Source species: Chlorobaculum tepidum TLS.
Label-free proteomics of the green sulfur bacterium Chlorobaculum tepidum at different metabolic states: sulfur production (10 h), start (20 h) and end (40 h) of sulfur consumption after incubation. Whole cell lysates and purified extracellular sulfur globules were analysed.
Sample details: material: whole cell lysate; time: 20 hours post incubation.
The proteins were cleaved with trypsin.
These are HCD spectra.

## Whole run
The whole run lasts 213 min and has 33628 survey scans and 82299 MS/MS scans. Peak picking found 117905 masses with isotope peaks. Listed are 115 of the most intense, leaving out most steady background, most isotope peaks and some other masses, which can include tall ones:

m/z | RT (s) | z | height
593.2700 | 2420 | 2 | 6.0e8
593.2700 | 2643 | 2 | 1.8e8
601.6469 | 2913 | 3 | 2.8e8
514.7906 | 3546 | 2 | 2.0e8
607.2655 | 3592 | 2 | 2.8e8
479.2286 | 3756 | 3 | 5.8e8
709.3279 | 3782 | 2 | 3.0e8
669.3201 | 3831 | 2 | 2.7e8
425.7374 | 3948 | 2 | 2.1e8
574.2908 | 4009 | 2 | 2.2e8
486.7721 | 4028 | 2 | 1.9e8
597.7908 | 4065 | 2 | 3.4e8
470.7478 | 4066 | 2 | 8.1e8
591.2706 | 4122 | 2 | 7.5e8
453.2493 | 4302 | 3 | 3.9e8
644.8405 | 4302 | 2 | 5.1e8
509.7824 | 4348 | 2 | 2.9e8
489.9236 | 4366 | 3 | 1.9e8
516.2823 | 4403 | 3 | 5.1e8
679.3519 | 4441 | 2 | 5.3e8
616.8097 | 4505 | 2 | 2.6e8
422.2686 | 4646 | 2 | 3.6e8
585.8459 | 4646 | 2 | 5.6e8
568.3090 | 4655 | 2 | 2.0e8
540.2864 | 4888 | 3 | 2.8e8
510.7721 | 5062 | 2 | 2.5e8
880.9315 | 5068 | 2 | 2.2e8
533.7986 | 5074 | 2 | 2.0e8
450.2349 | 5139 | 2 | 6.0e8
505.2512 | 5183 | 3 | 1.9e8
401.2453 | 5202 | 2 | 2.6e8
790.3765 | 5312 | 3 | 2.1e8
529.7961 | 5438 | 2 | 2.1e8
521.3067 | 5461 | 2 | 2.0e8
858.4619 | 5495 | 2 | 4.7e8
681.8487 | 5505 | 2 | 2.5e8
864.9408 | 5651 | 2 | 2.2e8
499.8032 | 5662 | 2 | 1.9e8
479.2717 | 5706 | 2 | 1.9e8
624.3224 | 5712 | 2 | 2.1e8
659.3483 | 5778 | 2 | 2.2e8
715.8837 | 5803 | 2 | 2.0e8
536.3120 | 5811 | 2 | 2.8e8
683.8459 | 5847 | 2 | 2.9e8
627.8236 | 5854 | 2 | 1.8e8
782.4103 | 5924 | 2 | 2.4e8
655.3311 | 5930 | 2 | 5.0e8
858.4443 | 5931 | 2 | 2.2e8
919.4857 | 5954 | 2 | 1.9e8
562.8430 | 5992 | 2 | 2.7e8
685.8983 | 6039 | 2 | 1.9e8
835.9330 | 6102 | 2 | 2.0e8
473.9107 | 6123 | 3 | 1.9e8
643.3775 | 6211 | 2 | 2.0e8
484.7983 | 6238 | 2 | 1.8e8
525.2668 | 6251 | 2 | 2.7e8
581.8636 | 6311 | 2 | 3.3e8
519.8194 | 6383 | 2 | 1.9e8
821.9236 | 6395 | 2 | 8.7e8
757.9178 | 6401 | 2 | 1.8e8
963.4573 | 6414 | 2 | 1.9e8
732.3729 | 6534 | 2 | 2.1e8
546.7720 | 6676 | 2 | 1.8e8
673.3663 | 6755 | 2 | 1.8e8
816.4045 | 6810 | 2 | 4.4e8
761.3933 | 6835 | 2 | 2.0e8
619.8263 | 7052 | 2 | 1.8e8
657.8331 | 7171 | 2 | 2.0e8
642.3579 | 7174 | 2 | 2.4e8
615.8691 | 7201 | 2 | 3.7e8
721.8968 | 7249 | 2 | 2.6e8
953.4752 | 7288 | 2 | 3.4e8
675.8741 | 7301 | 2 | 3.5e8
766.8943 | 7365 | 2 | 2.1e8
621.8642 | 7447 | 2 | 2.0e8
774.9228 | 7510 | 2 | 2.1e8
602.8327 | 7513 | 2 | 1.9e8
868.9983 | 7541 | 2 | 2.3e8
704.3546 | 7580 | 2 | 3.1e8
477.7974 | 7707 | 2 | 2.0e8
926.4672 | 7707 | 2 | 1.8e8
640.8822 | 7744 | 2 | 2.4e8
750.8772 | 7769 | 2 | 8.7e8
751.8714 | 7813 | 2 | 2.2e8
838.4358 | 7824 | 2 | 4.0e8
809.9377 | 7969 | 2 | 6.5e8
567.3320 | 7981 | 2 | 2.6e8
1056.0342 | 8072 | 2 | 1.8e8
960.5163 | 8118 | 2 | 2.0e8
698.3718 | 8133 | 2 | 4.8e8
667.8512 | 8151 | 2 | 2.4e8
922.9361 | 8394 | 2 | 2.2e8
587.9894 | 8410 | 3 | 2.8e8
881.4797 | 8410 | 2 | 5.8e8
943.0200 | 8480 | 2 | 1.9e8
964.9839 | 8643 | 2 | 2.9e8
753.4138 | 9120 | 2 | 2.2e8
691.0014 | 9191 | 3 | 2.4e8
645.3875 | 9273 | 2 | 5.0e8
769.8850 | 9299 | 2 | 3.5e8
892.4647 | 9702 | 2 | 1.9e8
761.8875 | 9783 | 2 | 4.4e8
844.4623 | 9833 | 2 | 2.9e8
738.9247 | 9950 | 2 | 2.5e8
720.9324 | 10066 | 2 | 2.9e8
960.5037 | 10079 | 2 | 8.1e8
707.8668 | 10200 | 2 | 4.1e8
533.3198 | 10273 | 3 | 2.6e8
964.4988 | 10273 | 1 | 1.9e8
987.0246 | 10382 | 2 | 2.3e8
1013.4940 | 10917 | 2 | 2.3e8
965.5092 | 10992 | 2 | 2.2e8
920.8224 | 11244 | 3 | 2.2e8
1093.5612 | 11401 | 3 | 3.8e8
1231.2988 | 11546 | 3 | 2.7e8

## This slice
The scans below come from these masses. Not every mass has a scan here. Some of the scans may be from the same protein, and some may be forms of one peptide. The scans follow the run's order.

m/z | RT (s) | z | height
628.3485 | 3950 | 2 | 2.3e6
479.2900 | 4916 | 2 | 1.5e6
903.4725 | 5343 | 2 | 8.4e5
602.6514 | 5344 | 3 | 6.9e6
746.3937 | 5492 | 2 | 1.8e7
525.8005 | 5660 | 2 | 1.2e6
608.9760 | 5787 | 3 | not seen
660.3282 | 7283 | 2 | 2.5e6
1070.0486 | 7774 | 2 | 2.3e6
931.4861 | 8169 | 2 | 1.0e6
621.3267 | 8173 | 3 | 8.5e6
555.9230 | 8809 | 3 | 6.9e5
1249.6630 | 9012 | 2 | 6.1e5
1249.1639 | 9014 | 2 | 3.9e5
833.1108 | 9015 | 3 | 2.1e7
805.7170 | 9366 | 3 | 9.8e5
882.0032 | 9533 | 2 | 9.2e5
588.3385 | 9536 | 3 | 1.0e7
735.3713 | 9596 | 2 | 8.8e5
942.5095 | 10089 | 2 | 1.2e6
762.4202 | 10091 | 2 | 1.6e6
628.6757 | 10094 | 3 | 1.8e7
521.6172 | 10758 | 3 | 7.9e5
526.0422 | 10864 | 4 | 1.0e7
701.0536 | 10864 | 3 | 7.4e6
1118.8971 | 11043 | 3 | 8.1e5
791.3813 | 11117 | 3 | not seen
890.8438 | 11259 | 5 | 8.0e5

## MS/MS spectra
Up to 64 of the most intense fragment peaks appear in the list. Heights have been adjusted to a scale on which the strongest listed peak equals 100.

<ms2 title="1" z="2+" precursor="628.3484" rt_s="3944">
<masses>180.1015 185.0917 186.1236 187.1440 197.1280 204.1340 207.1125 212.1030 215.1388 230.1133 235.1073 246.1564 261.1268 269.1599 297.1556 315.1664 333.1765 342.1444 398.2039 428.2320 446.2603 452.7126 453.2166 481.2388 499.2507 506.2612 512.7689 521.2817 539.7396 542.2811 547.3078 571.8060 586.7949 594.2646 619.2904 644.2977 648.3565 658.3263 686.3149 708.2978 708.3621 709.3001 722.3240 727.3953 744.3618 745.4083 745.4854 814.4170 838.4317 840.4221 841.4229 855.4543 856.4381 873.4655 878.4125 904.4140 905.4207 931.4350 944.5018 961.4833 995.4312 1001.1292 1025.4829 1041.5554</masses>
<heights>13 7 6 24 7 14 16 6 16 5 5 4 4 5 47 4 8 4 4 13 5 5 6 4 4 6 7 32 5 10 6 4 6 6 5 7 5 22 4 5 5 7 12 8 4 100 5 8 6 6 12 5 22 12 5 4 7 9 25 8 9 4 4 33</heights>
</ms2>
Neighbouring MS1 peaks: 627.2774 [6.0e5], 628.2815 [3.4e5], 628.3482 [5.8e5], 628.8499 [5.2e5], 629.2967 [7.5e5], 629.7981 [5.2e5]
Assignments: 745.4083 is y7 | 297.1556 is int. PAQ | 1041.5554 is y10 | 521.2817 is y10^2+ | 944.5018 is y9 | 187.1440 is a2 | 856.4381 is y8-NH3 | 215.1388 is b2 | 204.1340 is y2 | 428.2320 is y8-H2O^2+ | 873.4655 is y8 | 542.2811 is int. PTTLE | 727.3953 is y7-H2O | 333.1765 is y3 | 197.1280 is b2-H2O | 512.7689 is y10-NH3^2+ | 547.3078 is y5 | 186.1236 is y2-H2O | 446.2603 is y4 | 855.4543 is y8-H2O | 648.3565 is y6 | 571.8060 is y11^2+ | 398.2039 is int. TPAQ | 315.1664 is y3-H2O
Ranked matches:
1. ITPAQPTTLEGK	confident, 99%

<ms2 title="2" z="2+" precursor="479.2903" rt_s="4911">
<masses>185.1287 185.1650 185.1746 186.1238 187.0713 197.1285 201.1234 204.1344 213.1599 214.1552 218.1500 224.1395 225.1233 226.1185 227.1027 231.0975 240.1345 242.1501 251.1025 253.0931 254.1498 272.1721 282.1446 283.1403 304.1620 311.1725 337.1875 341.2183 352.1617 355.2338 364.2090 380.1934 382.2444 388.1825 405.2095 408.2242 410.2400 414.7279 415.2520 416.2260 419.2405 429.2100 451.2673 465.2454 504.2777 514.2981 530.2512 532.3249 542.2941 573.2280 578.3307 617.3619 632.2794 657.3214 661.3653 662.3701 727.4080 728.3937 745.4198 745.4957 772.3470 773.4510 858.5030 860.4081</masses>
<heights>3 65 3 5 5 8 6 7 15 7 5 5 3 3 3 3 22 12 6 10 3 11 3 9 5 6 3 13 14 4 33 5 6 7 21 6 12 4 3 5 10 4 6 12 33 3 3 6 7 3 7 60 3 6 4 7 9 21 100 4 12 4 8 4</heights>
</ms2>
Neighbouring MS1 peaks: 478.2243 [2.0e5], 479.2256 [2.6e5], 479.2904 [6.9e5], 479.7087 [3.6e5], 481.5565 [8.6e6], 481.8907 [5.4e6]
Assignments: 745.4198 is y6 | 185.1650 is a2 | 617.3619 is y5 | 504.2777 is y4 | 364.2090 is y6-H2O^2+ | 405.2095 is y3 | 728.3937 is y6-NH3 | 213.1599 is b2 | 341.2183 is b3 | 242.1501 is int. IQ | 727.4080 is y6-H2O | 858.5030 is y7 | 214.1552 is int. IQ-CO | 388.1825 is y3-NH3 | 201.1234 is int. VT | 304.1620 is y2 | 355.2338 is int. IQL | 231.0975 is int. TE
Ranked matches:
1. VIQLVTER	confident, 99%

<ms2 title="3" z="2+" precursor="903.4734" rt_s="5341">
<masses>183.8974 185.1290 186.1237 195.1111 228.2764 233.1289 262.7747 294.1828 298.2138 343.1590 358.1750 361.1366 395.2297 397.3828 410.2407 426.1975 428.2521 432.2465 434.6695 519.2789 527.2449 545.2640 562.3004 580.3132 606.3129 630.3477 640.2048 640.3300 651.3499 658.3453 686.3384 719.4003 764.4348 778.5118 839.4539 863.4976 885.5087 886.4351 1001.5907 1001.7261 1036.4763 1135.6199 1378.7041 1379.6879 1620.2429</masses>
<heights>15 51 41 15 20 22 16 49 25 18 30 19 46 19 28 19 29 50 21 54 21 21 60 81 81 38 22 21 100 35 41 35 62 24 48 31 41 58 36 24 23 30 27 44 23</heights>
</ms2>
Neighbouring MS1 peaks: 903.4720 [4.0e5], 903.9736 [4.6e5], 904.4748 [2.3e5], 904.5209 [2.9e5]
Assignments: 651.3499 is y6 | 580.3132 is y5 | 764.4348 is y7 | 562.3004 is y5-H2O | 294.1828 is y2 | 395.2297 is y3 | 863.4976 is y8 | 1135.6199 is y11 | 358.1750 is int. AGQT | 428.2521 is b4 | 410.2407 is b4-H2O | 1378.7041 is y13
Ranked matches:
1. EGKLDQNSAVLAGQTFK	confident, 99%

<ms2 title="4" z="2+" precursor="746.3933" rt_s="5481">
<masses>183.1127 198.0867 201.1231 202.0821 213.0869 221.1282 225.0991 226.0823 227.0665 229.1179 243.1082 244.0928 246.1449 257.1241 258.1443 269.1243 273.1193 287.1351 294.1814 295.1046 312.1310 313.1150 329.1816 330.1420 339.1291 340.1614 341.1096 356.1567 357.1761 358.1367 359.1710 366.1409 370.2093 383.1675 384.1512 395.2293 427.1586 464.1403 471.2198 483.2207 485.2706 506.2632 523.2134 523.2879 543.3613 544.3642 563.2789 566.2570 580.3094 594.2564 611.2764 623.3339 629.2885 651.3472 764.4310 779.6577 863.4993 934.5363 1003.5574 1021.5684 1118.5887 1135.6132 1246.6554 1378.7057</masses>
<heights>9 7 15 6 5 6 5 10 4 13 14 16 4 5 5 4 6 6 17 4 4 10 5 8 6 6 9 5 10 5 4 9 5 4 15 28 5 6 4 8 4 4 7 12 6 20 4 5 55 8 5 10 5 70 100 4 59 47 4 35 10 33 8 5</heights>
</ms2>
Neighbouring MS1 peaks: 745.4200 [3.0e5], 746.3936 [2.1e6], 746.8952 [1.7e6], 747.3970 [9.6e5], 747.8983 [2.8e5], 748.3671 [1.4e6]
Relative to scan 3, this peptide measures about 314.16 Da lighter. Recurring here: scan 3's y2, y3, y5, y6, y7, y8, y11 and y13.
Assignments: 764.4310 is y7 | 651.3472 is y6 | 863.4993 is y8 | 580.3094 is y5 | 934.5363 is y9 | 1021.5684 is y10 | 1135.6132 is y11 | 395.2293 is y3 | 294.1814 is y2 | 244.0928 is int. DQ | 201.1231 is a2 | 243.1082 is int. QN | 229.1179 is b2 | 523.2879 is y4 | 1118.5887 is y11-NH3 | 357.1761 is b3 | 623.3339 is y12-H2O^2+ | 330.1420 is int. QNS | 287.1351 is int. GQT | 202.0821 is int. NS | 273.1193 is int. NSA | 257.1241 is int. AGQ | 1378.7057 is y13 | 329.1816 is a3 | 370.2093 is int. LAGQ | 358.1367 is int. DQN | 629.2885 is b6 | 611.2764 is b6-H2O | 258.1443 is int. SAV | 506.2632 is y4-NH3 | 1003.5574 is y10-H2O | 269.1243 is int. GQT-H2O | 563.2789 is y5-NH3 | 312.1310 is int. QNS-H2O | 471.2198 is b4
Ranked matches:
1. LDQNSAVLAGQTFK	confident, 99%

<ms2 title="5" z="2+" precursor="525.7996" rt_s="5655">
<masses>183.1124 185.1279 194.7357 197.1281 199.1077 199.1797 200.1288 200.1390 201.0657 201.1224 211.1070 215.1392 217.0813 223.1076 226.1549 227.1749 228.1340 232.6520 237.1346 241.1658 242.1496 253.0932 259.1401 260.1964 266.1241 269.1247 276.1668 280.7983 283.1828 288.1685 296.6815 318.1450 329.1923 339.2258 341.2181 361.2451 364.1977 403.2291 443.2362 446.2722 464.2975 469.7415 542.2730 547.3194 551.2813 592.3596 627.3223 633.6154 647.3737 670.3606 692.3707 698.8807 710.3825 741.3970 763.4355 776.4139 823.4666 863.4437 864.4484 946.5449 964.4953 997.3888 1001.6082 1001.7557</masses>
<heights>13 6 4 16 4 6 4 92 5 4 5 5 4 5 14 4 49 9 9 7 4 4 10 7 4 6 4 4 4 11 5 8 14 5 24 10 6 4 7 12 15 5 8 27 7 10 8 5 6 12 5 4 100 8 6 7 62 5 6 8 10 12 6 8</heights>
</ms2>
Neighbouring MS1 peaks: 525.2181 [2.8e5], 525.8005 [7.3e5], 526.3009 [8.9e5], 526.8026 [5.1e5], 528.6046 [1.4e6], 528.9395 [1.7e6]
Assignments: 710.3825 is y6 | 200.1390 is a2 | 823.4666 is y7 | 228.1340 is b2 | 547.3194 is y5 | 341.2181 is b3 | 183.1124 is int. VT-H2O | 446.2722 is y4 | 259.1401 is y2-NH3 | 199.1797 is int. LI-CO | 692.3707 is y6-H2O | 211.1070 is b2-NH3 | 276.1668 is y2 | 403.2291 is y7-H2O^2+ | 227.1749 is int. LI | 201.1224 is int. VT
Ranked matches:
1. NLIYTAVTR	confident, 99%
Probably mixed in: KVVHQIPVVHTSESGAATLK (4+), giving 260.1964 is y2 | 361.2451 is y3 | 464.2975 is b4 | 592.3596 is b5 | 647.3737 is y7 | 776.4139 is y8 | 863.4437 is y9 | 964.4953 is y10

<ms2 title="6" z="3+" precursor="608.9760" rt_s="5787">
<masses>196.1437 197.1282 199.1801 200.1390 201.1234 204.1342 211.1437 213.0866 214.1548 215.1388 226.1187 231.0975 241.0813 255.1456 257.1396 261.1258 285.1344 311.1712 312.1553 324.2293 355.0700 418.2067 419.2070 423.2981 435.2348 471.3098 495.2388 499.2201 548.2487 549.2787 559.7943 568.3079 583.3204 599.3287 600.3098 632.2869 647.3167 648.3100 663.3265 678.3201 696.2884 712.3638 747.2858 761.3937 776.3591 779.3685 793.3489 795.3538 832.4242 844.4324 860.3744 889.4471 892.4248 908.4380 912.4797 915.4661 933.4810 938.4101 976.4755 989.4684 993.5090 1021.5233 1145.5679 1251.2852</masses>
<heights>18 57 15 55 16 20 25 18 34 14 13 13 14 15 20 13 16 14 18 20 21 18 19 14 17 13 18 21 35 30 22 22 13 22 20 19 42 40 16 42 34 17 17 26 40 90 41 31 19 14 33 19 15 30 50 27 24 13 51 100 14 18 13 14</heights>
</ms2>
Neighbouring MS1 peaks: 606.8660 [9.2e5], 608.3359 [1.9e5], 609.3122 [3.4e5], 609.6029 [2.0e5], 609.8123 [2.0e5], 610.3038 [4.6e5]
Assignments: 779.3685 is y6 | 976.4755 is y8-NH3 | 678.3201 is y5 | 648.3100 is b5 | 549.2787 is y4 | 915.4661 is b8-H2O | 761.3937 is b6 | 933.4810 is b8 | 832.4242 is b7 | 418.2067 is y3-NH3 | 435.2348 is y3 | 993.5090 is y8
Ranked matches:
1. YREQAIATITENPYR	fairly confident, 90%

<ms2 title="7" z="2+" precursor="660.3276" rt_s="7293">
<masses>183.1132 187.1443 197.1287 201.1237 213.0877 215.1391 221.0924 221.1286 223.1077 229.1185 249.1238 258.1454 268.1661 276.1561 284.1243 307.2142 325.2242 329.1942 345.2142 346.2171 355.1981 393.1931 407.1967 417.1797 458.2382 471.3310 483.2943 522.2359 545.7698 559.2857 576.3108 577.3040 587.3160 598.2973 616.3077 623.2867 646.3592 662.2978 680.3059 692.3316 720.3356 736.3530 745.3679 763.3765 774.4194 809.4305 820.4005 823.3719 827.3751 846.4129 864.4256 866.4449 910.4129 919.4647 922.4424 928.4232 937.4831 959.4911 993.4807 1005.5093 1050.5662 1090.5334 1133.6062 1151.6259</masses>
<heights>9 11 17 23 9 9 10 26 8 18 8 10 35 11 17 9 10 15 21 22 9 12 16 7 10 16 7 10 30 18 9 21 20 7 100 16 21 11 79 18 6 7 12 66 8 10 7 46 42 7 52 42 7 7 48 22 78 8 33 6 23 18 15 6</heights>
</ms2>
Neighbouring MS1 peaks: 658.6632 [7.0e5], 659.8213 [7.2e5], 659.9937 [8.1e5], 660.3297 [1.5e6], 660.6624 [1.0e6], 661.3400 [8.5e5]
Assignments: no assignments
Ranked matches: unidentified
A peptide near this m/z would explain some peaks: KPVASYYGALTFGTEAM[+15.9949]R (3+), giving 325.2242 is b3 | 393.1931 is y3 | 483.2943 is b5 | 522.2359 is y4 | 646.3592 is b6 | 680.3059 is y6 | 827.3751 is y7 | 866.4449 is b8 | 928.4232 is y8 | 937.4831 is b9 | 1050.5662 is b10

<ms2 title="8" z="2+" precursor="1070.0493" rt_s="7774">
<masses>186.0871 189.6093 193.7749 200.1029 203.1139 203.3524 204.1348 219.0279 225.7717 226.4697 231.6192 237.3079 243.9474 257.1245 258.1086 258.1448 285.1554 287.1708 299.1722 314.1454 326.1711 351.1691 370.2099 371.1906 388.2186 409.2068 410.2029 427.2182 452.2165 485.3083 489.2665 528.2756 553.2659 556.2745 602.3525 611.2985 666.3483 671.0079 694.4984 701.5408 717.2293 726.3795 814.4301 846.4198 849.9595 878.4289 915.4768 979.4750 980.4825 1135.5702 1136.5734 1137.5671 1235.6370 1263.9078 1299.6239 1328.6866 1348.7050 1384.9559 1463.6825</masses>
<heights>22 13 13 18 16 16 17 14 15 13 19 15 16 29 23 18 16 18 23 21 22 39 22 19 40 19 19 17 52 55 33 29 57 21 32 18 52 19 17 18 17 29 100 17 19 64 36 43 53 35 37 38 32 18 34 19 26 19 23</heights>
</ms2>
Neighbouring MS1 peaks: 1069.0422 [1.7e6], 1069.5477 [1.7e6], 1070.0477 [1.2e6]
Assignments: no assignments
Ranked matches: none found
A peptide near this m/z would explain some peaks: VALGGAQELYGVTPDLTTM[+15.9949]GK (2+), giving 204.1348 is y2 | 351.1691 is y3 | 452.2165 is y4 | 553.2659 is y5 | 666.3483 is y6 | 726.3795 is b8 | 878.4289 is y8 | 979.4750 is y9 | 1135.5702 is y11

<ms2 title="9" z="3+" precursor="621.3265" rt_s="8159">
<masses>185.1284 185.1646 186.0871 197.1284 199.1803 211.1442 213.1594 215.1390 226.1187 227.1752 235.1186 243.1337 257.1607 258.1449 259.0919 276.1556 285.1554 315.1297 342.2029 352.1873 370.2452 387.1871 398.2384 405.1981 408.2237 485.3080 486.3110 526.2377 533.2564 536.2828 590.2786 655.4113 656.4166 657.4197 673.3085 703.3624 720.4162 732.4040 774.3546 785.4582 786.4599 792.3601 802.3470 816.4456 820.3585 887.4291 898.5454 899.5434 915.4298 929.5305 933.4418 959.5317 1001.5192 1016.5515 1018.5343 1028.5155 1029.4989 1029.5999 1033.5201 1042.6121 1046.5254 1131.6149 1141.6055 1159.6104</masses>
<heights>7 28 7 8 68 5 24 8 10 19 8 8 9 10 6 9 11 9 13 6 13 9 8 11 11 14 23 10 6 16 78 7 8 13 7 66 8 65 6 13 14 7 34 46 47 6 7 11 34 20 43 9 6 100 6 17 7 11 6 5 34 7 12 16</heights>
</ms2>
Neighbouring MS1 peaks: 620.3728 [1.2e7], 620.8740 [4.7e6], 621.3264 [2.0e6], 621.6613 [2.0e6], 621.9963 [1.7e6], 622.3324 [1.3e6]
Assignments: 590.2786 is y5 | 199.1803 is int. IL-CO | 703.3624 is y6 | 820.3585 is b7 | 816.4456 is y7 | 933.4418 is b8 | 802.3470 is b7-H2O | 915.4298 is b8-H2O | 1046.5254 is b9 | 929.5305 is y8 | 227.1752 is int. IL | 1028.5155 is b9-H2O | 1159.6104 is b10 | 1141.6055 is b10-H2O | 405.1981 is y3 | 258.1449 is y2-H2O | 526.2377 is b5-H2O | 387.1871 is y3-H2O | 276.1556 is y2 | 315.1297 is int. GQE | 243.1337 is int. EI | 215.1390 is int. EI-CO | 673.3085 is b6-H2O | 186.0871 is int. GQ | 1131.6149 is a10 | 792.3601 is a7 | 1029.4989 is b9-NH3 | 1018.5343 is a9 | 259.0919 is int. EE | 352.1873 is y6^2+ | 533.2564 is y4 | 1042.6121 is y9
Ranked matches:
1. ESGNRFEILLIGQEEK	confident, 99%

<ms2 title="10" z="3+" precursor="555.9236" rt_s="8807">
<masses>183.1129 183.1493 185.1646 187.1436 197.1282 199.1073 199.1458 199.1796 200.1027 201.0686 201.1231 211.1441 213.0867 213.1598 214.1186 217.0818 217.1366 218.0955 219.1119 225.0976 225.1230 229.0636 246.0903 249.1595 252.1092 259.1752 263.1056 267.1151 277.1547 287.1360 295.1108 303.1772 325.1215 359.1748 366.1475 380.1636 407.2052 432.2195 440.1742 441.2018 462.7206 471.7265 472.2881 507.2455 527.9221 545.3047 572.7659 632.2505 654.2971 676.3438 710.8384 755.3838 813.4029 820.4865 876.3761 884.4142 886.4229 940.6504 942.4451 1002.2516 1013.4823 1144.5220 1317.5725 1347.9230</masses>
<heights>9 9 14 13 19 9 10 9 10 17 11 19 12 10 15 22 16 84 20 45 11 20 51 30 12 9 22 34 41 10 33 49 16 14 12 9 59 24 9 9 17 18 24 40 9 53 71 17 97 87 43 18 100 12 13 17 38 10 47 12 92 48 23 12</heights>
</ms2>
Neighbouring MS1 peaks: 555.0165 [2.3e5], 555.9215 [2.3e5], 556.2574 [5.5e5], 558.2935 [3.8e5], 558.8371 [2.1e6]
Assignments: 813.4029 is y6 | 654.2971 is y10^2+ | 1013.4823 is y8 | 676.3438 is y5 | 218.0955 is a2 | 572.7659 is y9^2+ | 407.2052 is y6^2+ | 545.3047 is y4 | 246.0903 is b2 | 303.1772 is y2 | 1144.5220 is y9 | 942.4451 is y7 | 710.8384 is y11^2+ | 277.1547 is int. IY | 507.2455 is y8^2+ | 267.1151 is int. YM-CO | 295.1108 is int. YM | 249.1595 is int. IY-CO | 432.2195 is y3 | 229.0636 is b2-NH3 | 471.7265 is y7^2+ | 462.7206 is y7-H2O^2+ | 359.1748 is b3 | 366.1475 is int. YMA
Ranked matches:
1. NMIYMAEHMIEQR	confident, 99%

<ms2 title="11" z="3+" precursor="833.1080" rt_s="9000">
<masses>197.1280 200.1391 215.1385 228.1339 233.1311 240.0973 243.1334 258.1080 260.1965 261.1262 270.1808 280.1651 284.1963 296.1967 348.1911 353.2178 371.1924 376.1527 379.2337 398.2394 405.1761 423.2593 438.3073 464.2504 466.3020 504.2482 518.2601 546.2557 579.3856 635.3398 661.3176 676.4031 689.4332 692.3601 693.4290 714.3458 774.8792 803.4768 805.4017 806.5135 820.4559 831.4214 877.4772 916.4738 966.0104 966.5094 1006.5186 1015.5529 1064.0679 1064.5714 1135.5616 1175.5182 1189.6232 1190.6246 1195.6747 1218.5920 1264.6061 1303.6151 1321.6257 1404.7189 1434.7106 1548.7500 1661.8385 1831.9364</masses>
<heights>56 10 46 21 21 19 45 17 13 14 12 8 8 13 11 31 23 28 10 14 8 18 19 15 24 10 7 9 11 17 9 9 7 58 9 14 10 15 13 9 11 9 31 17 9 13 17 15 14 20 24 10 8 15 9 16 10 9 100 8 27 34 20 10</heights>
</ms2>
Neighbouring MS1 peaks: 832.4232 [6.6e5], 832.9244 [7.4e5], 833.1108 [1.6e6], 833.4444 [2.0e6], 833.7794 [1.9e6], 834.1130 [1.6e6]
Assignments: 1321.6257 is y12 | 692.3601 is y6 | 197.1280 is int. PV | 215.1385 is a2 | 243.1334 is b2 | 1548.7500 is y14 | 353.2178 is int. PVVG | 877.4772 is y8 | 376.1527 is int. PDY | 1434.7106 is y13 | 466.3020 is int. PVVGL | 1135.5616 is y10 | 371.1924 is b3 | 228.1339 is int. LN | 1064.5714 is y20^2+ M+1 | 1661.8385 is y15 | 240.0973 is int. EQ-H2O | 423.2593 is y3 | 1006.5186 is y9 | 916.4738 is y17^2+ | 258.1080 is int. EQ | 635.3398 is y5 | 1064.0679 is y20^2+ | 398.2394 is int. GLLN | 966.5094 is y18^2+ M+1 | 296.1967 is int. PVV | 260.1965 is y2 | 270.1808 is int. VGL | 579.3856 is int. PVVGLL | 820.4559 is y7 | 774.8792 is y14^2+ | 200.1391 is int. LN-CO | 1831.9364 is y17 | 1264.6061 is y11 | 966.0104 is y18^2+ | 1303.6151 is y12-H2O | 661.3176 is y12^2+ | 831.4214 is y15^2+ | 284.1963 is int. GLL
Ranked matches:
1. IEQPVVGLLNIGEEEGKGPDYLK	confident, 99%

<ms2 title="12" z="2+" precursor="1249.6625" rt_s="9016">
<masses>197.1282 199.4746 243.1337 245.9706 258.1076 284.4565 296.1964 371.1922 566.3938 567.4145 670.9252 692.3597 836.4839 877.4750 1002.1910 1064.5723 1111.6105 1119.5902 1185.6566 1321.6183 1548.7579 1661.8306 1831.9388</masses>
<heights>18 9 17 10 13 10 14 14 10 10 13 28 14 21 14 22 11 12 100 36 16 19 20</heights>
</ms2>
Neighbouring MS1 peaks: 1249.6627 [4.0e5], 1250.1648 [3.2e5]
Assignments: 1321.6183 is y12 | 692.3597 is y6 | 877.4750 is y8 | 1831.9388 is y17 | 1661.8306 is y15 | 197.1282 is int. PV | 243.1337 is b2 | 1548.7579 is y14 | 836.4839 is b8 | 371.1922 is b3 | 296.1964 is int. PVV | 258.1076 is int. EQ
Ranked matches:
1. IEQPVVGLLNIGEEEGKGPDYLK as its M+1 isotope	fairly confident, 90%

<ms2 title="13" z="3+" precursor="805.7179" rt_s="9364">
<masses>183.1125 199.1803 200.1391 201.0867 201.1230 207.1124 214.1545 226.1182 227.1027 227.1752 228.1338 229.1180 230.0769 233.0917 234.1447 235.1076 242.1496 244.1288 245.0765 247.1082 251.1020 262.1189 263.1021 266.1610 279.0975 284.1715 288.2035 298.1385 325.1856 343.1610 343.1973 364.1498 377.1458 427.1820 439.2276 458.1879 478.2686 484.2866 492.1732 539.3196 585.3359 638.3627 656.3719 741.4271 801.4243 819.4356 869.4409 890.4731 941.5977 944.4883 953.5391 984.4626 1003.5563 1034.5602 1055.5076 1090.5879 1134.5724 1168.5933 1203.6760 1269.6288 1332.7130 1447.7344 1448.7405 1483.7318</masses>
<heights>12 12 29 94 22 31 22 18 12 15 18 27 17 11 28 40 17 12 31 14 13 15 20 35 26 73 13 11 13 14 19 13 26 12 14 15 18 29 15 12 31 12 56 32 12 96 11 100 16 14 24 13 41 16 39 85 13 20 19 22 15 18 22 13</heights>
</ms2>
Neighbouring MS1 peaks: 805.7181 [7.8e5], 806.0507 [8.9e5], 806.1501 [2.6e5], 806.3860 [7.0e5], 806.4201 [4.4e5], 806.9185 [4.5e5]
Assignments: 890.4731 is y8 | 819.4356 is y7 | 201.0867 is b2 | 1090.5879 is y10 | 284.1715 is y2 | 656.3719 is y6 | 1003.5563 is y9 | 235.1076 is int. AY | 266.1610 is y2-H2O | 585.3359 is y5 | 207.1124 is int. AY-CO | 245.0765 is int. DE | 484.2866 is y4 | 229.1180 is int. DL | 377.1458 is int. DFN | 279.0975 is int. YD | 201.1230 is int. LS | 1448.7405 is y13 M+1 | 263.1021 is int. DF | 1203.6760 is y11 | 1447.7344 is y13 | 230.0769 is int. ND | 458.1879 is int. NDLD | 1332.7130 is y12 | 262.1189 is int. FN | 492.1732 is int. DFND | 343.1610 is int. NDL | 439.2276 is int. TSIH | 251.1020 is int. YD-CO | 364.1498 is b3 | 638.3627 is y6-H2O | 801.4243 is y7-H2O | 183.1125 is int. LS-H2O
Ranked matches:
1. AEYDFNDLDELSLAYATSIHK	confident, 99%

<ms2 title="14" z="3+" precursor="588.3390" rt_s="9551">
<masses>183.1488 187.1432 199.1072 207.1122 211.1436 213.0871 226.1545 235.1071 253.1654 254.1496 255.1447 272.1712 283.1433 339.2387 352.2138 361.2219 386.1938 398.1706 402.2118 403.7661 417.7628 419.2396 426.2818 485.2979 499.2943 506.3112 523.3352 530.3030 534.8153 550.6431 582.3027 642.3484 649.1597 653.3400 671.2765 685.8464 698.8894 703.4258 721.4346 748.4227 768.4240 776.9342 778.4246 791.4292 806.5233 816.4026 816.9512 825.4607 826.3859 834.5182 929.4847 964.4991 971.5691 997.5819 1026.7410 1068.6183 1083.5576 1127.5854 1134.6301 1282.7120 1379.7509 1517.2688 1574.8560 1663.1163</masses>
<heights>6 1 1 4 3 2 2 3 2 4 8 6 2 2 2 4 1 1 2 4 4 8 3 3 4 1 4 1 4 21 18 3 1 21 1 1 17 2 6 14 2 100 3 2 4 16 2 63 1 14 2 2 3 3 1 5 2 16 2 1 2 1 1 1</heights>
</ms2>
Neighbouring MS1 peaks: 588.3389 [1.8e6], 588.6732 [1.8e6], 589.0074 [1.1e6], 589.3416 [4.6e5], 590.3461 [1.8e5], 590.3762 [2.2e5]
Assignments: 776.9342 is y13^2+ | 825.4607 is y14^2+ | 550.6431 is y14^3+ | 653.3400 is y5 | 582.3027 is y4 | 698.8894 is y11^2+ | 1127.5854 is y9 | 816.4026 is y6 | 834.5182 is b8 | 748.4227 is y12^2+ | 255.1447 is y2-NH3 | 419.2396 is y3 | 183.1488 is a2 | 272.1712 is y2 | 254.1496 is int. PGV | 806.5233 is a8 | 207.1122 is int. YA-CO | 523.3352 is int. PGVLR | 417.7628 is b8^2+ | 235.1071 is int. YA | 642.3484 is y10^2+ | 426.2818 is int. GVLR | 211.1436 is b2 | 768.4240 is y13-NH3^2+ | 929.4847 is y7 | 816.9512 is y14-NH3^2+ | 402.2118 is y3-NH3 | 283.1433 is y4-NH3^2+ | 1379.7509 is y11-NH3 | 199.1072 is int. PT | 398.1706 is int. YAY
Ranked matches:
1. IPGVLRPTIYAYFPR	confident, 99%

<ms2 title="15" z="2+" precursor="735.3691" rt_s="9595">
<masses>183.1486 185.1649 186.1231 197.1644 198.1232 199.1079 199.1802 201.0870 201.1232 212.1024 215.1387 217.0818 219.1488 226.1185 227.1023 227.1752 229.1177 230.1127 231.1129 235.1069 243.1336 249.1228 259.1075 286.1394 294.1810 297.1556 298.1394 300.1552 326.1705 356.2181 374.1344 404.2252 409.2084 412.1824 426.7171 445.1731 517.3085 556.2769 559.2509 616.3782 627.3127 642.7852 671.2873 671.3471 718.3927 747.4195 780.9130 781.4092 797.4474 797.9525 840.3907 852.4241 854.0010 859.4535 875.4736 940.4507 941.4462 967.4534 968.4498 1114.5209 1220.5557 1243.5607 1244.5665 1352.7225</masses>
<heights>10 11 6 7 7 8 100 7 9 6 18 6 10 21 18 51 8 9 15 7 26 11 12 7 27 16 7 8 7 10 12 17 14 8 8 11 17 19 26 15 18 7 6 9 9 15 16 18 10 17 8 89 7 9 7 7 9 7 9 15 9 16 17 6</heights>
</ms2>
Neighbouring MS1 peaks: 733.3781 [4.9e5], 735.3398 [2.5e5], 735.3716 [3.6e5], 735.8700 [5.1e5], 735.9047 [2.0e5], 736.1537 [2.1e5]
Assignments: 199.1802 is a2 | 852.4241 is y7 | 227.1752 is b2 | 294.1810 is y2 | 559.2509 is int. PQAFD | 556.2769 is y4 | 627.3127 is y5 | 1244.5665 is y10 M+1 | 297.1556 is int. PQA | 1243.5607 is y10 | 1114.5209 is y9 | 409.2084 is y3 | 356.2181 is b3 | 412.1824 is int. DPQA | 426.7171 is y7^2+ | 967.4534 is y8
Ranked matches:
1. LLEFDPQAFDFK	confident, 99%

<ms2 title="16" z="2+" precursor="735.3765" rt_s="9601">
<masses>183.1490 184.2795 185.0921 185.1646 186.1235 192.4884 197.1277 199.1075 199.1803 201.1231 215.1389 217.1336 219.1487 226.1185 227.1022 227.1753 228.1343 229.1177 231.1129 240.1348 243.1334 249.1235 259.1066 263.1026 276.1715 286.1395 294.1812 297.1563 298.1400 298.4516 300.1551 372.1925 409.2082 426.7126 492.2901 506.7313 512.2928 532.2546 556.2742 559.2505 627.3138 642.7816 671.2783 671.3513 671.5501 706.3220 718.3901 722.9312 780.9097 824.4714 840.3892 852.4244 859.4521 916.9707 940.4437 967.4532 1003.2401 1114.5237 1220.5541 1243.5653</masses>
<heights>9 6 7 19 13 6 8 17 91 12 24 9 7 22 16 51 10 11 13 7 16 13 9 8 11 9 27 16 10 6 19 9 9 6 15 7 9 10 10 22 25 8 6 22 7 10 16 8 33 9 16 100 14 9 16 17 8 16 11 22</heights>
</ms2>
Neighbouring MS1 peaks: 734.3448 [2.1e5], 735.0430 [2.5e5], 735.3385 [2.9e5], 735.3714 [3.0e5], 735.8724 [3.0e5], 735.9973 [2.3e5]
Same precursor as scan 15 and at about the same time. Recurring here: that scan's y3, y4, y5, y7, y7^2+, y8, y9 and y10.
Assignments: 852.4244 is y7 | 199.1803 is a2 | 227.1753 is b2 | 294.1812 is y2 | 627.3138 is y5 | 559.2505 is int. PQAFD | 1243.5653 is y10 | 967.4532 is y8 | 1114.5237 is y9 | 297.1563 is int. PQA | 276.1715 is y2-H2O | 706.3220 is int. PQAFDF | 556.2742 is y4 | 409.2082 is y3 | 426.7126 is y7^2+
Ranked matches:
1. LLEFDPQAFDFK	fairly confident, 90%

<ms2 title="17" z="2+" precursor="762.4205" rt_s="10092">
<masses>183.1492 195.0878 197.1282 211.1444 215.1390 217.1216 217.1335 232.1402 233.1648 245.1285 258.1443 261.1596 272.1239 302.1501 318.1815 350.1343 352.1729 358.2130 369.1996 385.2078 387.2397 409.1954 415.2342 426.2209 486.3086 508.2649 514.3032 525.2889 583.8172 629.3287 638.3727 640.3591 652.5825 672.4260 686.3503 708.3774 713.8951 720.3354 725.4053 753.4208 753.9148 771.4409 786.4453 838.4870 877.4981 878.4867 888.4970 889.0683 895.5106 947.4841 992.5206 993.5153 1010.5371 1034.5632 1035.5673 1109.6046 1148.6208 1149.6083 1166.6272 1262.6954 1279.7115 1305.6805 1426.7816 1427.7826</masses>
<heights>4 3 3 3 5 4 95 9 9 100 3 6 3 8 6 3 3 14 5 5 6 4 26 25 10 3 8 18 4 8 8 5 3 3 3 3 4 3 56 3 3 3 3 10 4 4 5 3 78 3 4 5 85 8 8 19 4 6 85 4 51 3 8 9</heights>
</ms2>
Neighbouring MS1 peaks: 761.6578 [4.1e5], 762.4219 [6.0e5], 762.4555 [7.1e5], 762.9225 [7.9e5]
Assignments: 245.1285 is b2 | 217.1335 is a2 | 1010.5371 is y10 | 1166.6272 is y12 | 895.5106 is y9 | 725.4053 is y7 | 1279.7115 is y13 | 415.2342 is b4 | 426.2209 is y4 | 1109.6046 is y11 | 525.2889 is y5 | 358.2130 is b3 | 486.3086 is a5 | 838.4870 is y8 | 1427.7826 is y14 M+1 | 233.1648 is int. FL-CO | 232.1402 is y2 | 1426.7816 is y14 | 638.3727 is y6 | 629.3287 is b6 | 514.3032 is b5 | 318.1815 is int. FLG | 1149.6083 is y12-NH3 | 261.1596 is int. FL | 387.2397 is a4 | 993.5153 is y10-NH3 | 369.1996 is y3 | 385.2078 is int. LGVD | 640.3591 is y13^2+ | 409.1954 is y4-NH3 | 877.4981 is y9-H2O | 1148.6208 is y12-H2O | 713.8951 is y14^2+ | 878.4867 is y9-NH3 | 1262.6954 is y13-NH3 | 583.8172 is y12^2+ | 992.5206 is y10-H2O | 508.2649 is y5-NH3 | 195.0878 is int. GH | 272.1239 is int. GVD | 753.4208 is p-H2O^2+ | 708.3774 is y7-NH3 | 352.1729 is y3-NH3 | 686.3503 is b7 | 258.1443 is int. GIS
Ranked matches:
1. PFLGVDGISIVGHGR	confident, 99%

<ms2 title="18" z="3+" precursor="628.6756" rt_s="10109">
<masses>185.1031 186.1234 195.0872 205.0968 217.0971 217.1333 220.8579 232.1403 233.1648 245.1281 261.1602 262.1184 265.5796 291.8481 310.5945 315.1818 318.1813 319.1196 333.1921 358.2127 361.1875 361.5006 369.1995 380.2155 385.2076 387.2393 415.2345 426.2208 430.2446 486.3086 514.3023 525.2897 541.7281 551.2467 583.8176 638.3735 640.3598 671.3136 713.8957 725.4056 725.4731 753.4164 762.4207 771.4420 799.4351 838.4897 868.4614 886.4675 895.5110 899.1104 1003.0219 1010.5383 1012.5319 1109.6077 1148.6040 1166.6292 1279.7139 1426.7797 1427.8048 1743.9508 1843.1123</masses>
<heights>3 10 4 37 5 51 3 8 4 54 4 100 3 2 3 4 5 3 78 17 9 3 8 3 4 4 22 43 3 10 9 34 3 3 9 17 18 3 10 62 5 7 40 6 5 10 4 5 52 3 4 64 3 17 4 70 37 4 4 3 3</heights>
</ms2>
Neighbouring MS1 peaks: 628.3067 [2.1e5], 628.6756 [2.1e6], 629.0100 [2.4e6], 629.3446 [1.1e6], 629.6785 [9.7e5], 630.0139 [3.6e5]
Relative to scan 17, the neutral mass is about 360.18 Da heavier. The peaks in common include that scan's y10, y11, y12, y12^2+, y13, y13^2+, y14 and y14^2+.
Assignments: 262.1184 is b3 | 333.1921 is a4 | 1166.6292 is y12 | 1010.5383 is y10 | 725.4056 is y7 | 245.1281 is int. PF | 895.5110 is y9 | 217.1333 is int. PF-CO | 426.2208 is y4 | 762.4207 is y15^2+ | 1279.7139 is y13 | 205.0968 is b2 | 525.2897 is y5 | 415.2345 is int. PFLG | 640.3598 is y13^2+ | 1109.6077 is y11 | 638.3735 is y6 | 358.2127 is int. PFL | 838.4897 is y8 | 713.8957 is y14^2+ | 361.1875 is b4 | 514.3023 is int. PFLGV | 583.8176 is y12^2+ | 232.1403 is y2 | 369.1995 is y3 | 753.4164 is y15-H2O^2+ | 318.1813 is int. FLG | 1426.7797 is y14 | 261.1602 is int. FL | 233.1648 is int. FL-CO | 195.0872 is int. GH | 385.2076 is int. LGVD | 185.1031 is y3^2+
Ranked matches:
1. FGGVPFLGVDGISIVGHGR	confident, 99%

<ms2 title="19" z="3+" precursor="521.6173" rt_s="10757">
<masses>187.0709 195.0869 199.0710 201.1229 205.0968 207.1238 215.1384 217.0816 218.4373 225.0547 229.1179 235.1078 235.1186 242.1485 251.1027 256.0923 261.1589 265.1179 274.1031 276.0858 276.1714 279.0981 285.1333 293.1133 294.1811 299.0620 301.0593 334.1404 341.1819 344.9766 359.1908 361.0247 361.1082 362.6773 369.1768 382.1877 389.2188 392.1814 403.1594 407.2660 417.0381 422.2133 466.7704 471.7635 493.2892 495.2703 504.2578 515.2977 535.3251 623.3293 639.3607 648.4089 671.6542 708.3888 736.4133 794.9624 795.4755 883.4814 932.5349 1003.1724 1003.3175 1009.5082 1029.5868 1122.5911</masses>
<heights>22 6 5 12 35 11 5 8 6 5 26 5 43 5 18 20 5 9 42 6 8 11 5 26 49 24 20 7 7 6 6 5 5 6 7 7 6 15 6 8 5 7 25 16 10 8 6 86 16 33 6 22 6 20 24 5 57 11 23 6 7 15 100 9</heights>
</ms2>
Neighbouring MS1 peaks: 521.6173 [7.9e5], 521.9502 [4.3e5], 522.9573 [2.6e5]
Assignments: 1029.5868 is y9 | 515.2977 is y9^2+ | 795.4755 is y7 | 294.1811 is y2 | 235.1186 is int. PH | 274.1031 is int. GES | 205.0968 is b2 | 623.3293 is int. PHFLGA | 466.7704 is y8^2+ | 932.5349 is y8 | 648.4089 is y6 | 187.0709 is int. GE | 256.0923 is int. GES-H2O | 708.3888 is y13^2+ | 535.3251 is y5 | 201.1229 is int. SI | 207.1238 is int. PH-CO | 276.1714 is y2-H2O | 217.0816 is int. ES | 495.2703 is int. IPHF | 407.2660 is y3 | 334.1404 is b3 | 382.1877 is int. PHF | 389.2188 is int. FLGA | 403.1594 is b4-H2O | 261.1589 is int. FL | 285.1333 is int. HF | 199.0710 is int. ES-H2O | 242.1485 is int. LGA
Ranked matches:
1. FGESIPHFLGAIFK	confident, 99%

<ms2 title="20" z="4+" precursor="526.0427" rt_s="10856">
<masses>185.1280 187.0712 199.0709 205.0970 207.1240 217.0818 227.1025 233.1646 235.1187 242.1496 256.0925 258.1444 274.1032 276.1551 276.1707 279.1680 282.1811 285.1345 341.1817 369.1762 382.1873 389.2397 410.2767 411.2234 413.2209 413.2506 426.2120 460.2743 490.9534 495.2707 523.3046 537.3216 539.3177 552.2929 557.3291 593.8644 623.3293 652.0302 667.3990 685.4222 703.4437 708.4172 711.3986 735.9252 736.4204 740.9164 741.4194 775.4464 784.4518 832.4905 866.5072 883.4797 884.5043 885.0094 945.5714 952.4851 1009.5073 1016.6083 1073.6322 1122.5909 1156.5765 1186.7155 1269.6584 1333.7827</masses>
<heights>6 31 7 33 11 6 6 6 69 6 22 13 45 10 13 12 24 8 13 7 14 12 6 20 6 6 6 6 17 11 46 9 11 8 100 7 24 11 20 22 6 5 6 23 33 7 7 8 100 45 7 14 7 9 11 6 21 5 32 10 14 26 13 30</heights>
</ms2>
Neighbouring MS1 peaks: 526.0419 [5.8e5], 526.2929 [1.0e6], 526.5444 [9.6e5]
Compared with scan 19, this peptide measures about 538.31 Da heavier. Shared peaks include that scan's b2. Shifted by that mass: scan 19's y2 to 832.4905 (y7 here), y3 to 945.5714 (y8 here), y5 to 1073.6322 (y10 here), y6 to 1186.7155 (y11 here), y7 to 1333.7827 (y12 here).
Assignments: 557.3291 is y5 | 784.4518 is y14^2+ | 235.1187 is int. PH | 523.3046 is y14^3+ | 274.1032 is int. GES | 832.4905 is y7 | 736.4204 is y13^2+ M+1 | 205.0970 is b2 | 1073.6322 is y10 | 187.0712 is int. GE | 1333.7827 is y12 | 1186.7155 is y11 | 282.1811 is int. PAL | 623.3293 is int. PHFLGA | 735.9252 is y13^2+ | 685.4222 is y6 | 256.0925 is int. GES-H2O | 667.3990 is y12^2+ | 411.2234 is int. PALE | 490.9534 is y13^3+ | 382.1873 is int. PHF | 1156.5765 is b11 | 258.1444 is y2-H2O | 1269.6584 is b12 | 276.1707 is int. FK | 279.1680 is y5^2+ | 389.2397 is y3 | 539.3177 is y5-H2O | 495.2707 is int. IPHF | 207.1240 is int. PH-CO | 945.5714 is y8 | 652.0302 is y18^3+ | 276.1551 is y2 | 885.0094 is y16^2+ M+1 | 537.3216 is y10^2+ | 285.1345 is int. HF | 552.2929 is int. PHFLG | 775.4464 is y14-H2O^2+ | 199.0709 is int. ES-H2O | 884.5043 is y16^2+ | 593.8644 is y11^2+ | 460.2743 is y4 | 410.2767 is int. KPAL | 217.0818 is int. ES | 185.1280 is int. AI | 242.1496 is int. LGA | 1016.6083 is y9
Ranked matches:
1. FGESIPHFLGAIFKPALEK	confident, 99%

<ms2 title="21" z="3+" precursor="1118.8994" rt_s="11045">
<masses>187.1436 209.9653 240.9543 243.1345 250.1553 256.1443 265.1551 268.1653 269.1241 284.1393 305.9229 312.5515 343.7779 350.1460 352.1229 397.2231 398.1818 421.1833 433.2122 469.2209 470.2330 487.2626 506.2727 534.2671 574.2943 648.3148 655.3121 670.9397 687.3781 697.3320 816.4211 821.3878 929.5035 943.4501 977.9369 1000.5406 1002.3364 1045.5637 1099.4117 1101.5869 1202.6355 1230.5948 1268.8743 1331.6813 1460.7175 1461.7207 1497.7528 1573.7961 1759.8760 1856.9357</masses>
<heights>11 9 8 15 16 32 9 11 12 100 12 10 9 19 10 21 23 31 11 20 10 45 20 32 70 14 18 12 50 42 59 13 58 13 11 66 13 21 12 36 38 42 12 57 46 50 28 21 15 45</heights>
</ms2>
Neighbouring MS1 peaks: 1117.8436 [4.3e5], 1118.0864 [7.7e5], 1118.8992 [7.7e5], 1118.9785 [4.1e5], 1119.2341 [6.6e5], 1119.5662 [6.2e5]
Assignments: 284.1393 is int. PW | 574.2943 is y5 | 1000.5406 is y9 | 816.4211 is y7 | 929.5035 is y8 | 1331.6813 is y12 | 687.3781 is y6 | 1461.7207 is y13 M+1 | 1460.7175 is y13 | 1856.9357 is y16 | 487.2626 is y4 | 697.3320 is int. PWNALD | 1202.6355 is y11 | 1101.5869 is y10 | 534.2671 is int. PHDAL | 256.1443 is int. PW-CO | 421.1833 is int. PHDA | 1497.7528 is b14 | 398.1818 is int. PWN | 397.2231 is int. LPW | 1573.7961 is y14 | 469.2209 is int. PWNA | 350.1460 is int. DPH | 655.3121 is int. PWIEE | 250.1553 is b3-H2O | 243.1345 is int. IE | 1759.8760 is y15 | 648.3148 is b6-NH3 | 268.1653 is b3 | 470.2330 is y4-NH3
Ranked matches:
1. GPLPWNALDPHDALPWIEETTALELSPSQR as its M+1 isotope	fairly confident, 90%

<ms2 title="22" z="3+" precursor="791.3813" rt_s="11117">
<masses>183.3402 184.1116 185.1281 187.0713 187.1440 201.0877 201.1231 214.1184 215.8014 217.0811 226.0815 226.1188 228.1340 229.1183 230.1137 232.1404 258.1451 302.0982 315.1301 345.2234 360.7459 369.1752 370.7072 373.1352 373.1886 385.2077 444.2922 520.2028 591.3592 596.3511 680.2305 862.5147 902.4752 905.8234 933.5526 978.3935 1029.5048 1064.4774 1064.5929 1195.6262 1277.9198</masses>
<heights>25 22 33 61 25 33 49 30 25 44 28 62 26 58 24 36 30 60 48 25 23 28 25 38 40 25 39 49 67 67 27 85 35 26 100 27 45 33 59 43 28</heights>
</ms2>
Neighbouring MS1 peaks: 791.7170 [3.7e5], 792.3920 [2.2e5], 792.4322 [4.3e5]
Assignments: 933.5526 is y9 | 862.5147 is y8 | 591.3592 is y5 | 187.0713 is b2 | 302.0982 is b3 | 1064.5929 is y10 | 520.2028 is b5 | 201.1231 is int. SL | 1195.6262 is y11 | 444.2922 is y4 | 373.1352 is b4 | 232.1404 is y2 | 258.1451 is int. VSA | 345.2234 is y3 | 230.1137 is int. TGA
Ranked matches:
1. DADAFVSAGNTGAMMAASLFVLGR	confident, 99%

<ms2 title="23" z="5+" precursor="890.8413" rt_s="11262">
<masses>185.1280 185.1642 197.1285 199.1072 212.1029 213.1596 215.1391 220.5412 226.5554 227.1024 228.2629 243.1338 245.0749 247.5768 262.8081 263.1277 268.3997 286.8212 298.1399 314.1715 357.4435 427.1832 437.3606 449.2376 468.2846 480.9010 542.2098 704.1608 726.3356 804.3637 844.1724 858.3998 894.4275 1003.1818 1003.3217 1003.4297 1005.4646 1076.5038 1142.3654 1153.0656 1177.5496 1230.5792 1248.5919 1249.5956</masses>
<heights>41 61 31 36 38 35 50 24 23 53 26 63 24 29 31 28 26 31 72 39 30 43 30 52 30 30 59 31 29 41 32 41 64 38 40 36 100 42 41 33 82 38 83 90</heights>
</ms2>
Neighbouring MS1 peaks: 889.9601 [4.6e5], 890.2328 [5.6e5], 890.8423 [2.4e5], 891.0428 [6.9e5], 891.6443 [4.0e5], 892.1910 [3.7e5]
Assignments: 1005.4646 is y7 | 1249.5956 is y10 M+1 | 1248.5919 is y10 | 1177.5496 is y9 | 298.1399 is int. PEA | 894.4275 is y15^2+ | 185.1642 is a2 | 449.2376 is y3 | 427.1832 is int. PEAE | 1076.5038 is y8 | 858.3998 is y6 | 314.1715 is int. IEA | 1230.5792 is y10-H2O | 213.1596 is b2
Ranked matches:
1. VIQTVNNYDKEVFN[+0.9840]GDIGLIEAIDPEAEIATAFFFDHHR as its M+1 isotope	doubtful, 35%
2. VIQTVNNYDKEVFNGDIGLIEAIDPEAEIATAFFFDHHR as its M+2 isotope	doubtful, 10%
3. VIQTVN[+0.9840]NYDKEVFNGDIGLIEAIDPEAEIATAFFFDHHR as its M+1 isotope	doubtful, 5%
4. VIQTVNN[+0.9840]YDKEVFNGDIGLIEAIDPEAEIATAFFFDHHR as its M+1 isotope	doubtful, 5%
5. anything else	tentative, 45%

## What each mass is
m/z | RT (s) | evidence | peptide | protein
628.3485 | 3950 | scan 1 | ITPAQPTTLEGK | recD2
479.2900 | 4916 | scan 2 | VIQLVTER | recD2
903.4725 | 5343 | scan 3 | EGKLDQNSAVLAGQTFK | plsX
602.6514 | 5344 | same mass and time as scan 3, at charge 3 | EGKLDQNSAVLAGQTFK | plsX
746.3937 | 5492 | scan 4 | LDQNSAVLAGQTFK | plsX
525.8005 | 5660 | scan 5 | NLIYTAVTR | recD2
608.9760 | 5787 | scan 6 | YREQAIATITENPYR | recD2
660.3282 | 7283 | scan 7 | not assigned | -
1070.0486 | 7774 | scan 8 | not assigned | -
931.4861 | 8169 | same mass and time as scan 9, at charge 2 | ESGNRFEILLIGQEEK | plsX
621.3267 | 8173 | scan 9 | ESGNRFEILLIGQEEK | plsX
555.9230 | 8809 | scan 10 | NMIYMAEHMIEQR | plsX
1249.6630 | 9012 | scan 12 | IEQPVVGLLNIGEEEGKGPDYLK as its M+1 isotope | plsX
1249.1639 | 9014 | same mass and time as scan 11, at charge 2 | IEQPVVGLLNIGEEEGKGPDYLK | plsX
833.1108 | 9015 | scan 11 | IEQPVVGLLNIGEEEGKGPDYLK | plsX
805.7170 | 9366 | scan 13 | AEYDFNDLDELSLAYATSIHK | recD2
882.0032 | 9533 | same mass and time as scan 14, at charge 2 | IPGVLRPTIYAYFPR | plsX
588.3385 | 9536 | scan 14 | IPGVLRPTIYAYFPR | plsX
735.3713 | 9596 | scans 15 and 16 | LLEFDPQAFDFK | recD2
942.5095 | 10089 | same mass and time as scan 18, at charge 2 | FGGVPFLGVDGISIVGHGR | plsX
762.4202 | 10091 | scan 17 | PFLGVDGISIVGHGR | plsX
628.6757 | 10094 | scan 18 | FGGVPFLGVDGISIVGHGR | plsX
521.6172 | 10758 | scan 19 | FGESIPHFLGAIFK | plsX
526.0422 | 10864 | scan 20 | FGESIPHFLGAIFKPALEK | plsX
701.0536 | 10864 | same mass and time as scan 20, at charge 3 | FGESIPHFLGAIFKPALEK | plsX
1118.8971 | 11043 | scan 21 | GPLPWNALDPHDALPWIEETTALELSPSQR as its M+1 isotope | recD2
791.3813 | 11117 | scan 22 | DADAFVSAGNTGAMMAASLFVLGR | plsX
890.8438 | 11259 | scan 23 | VIQTVNNYDKEVFN[+0.9840]GDIGLIEAIDPEAEIATAFFFDHHR as its M+1 isotope (only a guess) | recD2, if the peptide is right

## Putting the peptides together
- Scans 1, 2, 5, 6, 13, 15, 16 and 21: 7 peptides of ATP-dependent RecD2 DNA helicase (recD2, Q8KCL3). These scans cover residues 78-89, 176-190, 305-334, 401-412, 533-540, 637-657 and 681-689 of its 734 residues. Scan 23 may belong here too.
- Scans 3, 4, 9, 10, 11, 12, 14, 17, 18, 19, 20 and 22: 11 peptides of Phosphate acyltransferase (plsX, Q8KAP3). These scans cover residues 20-35, 88-126, 165-187, 234-252, 256-272, 283-301 and 309-321 of its 331 residues.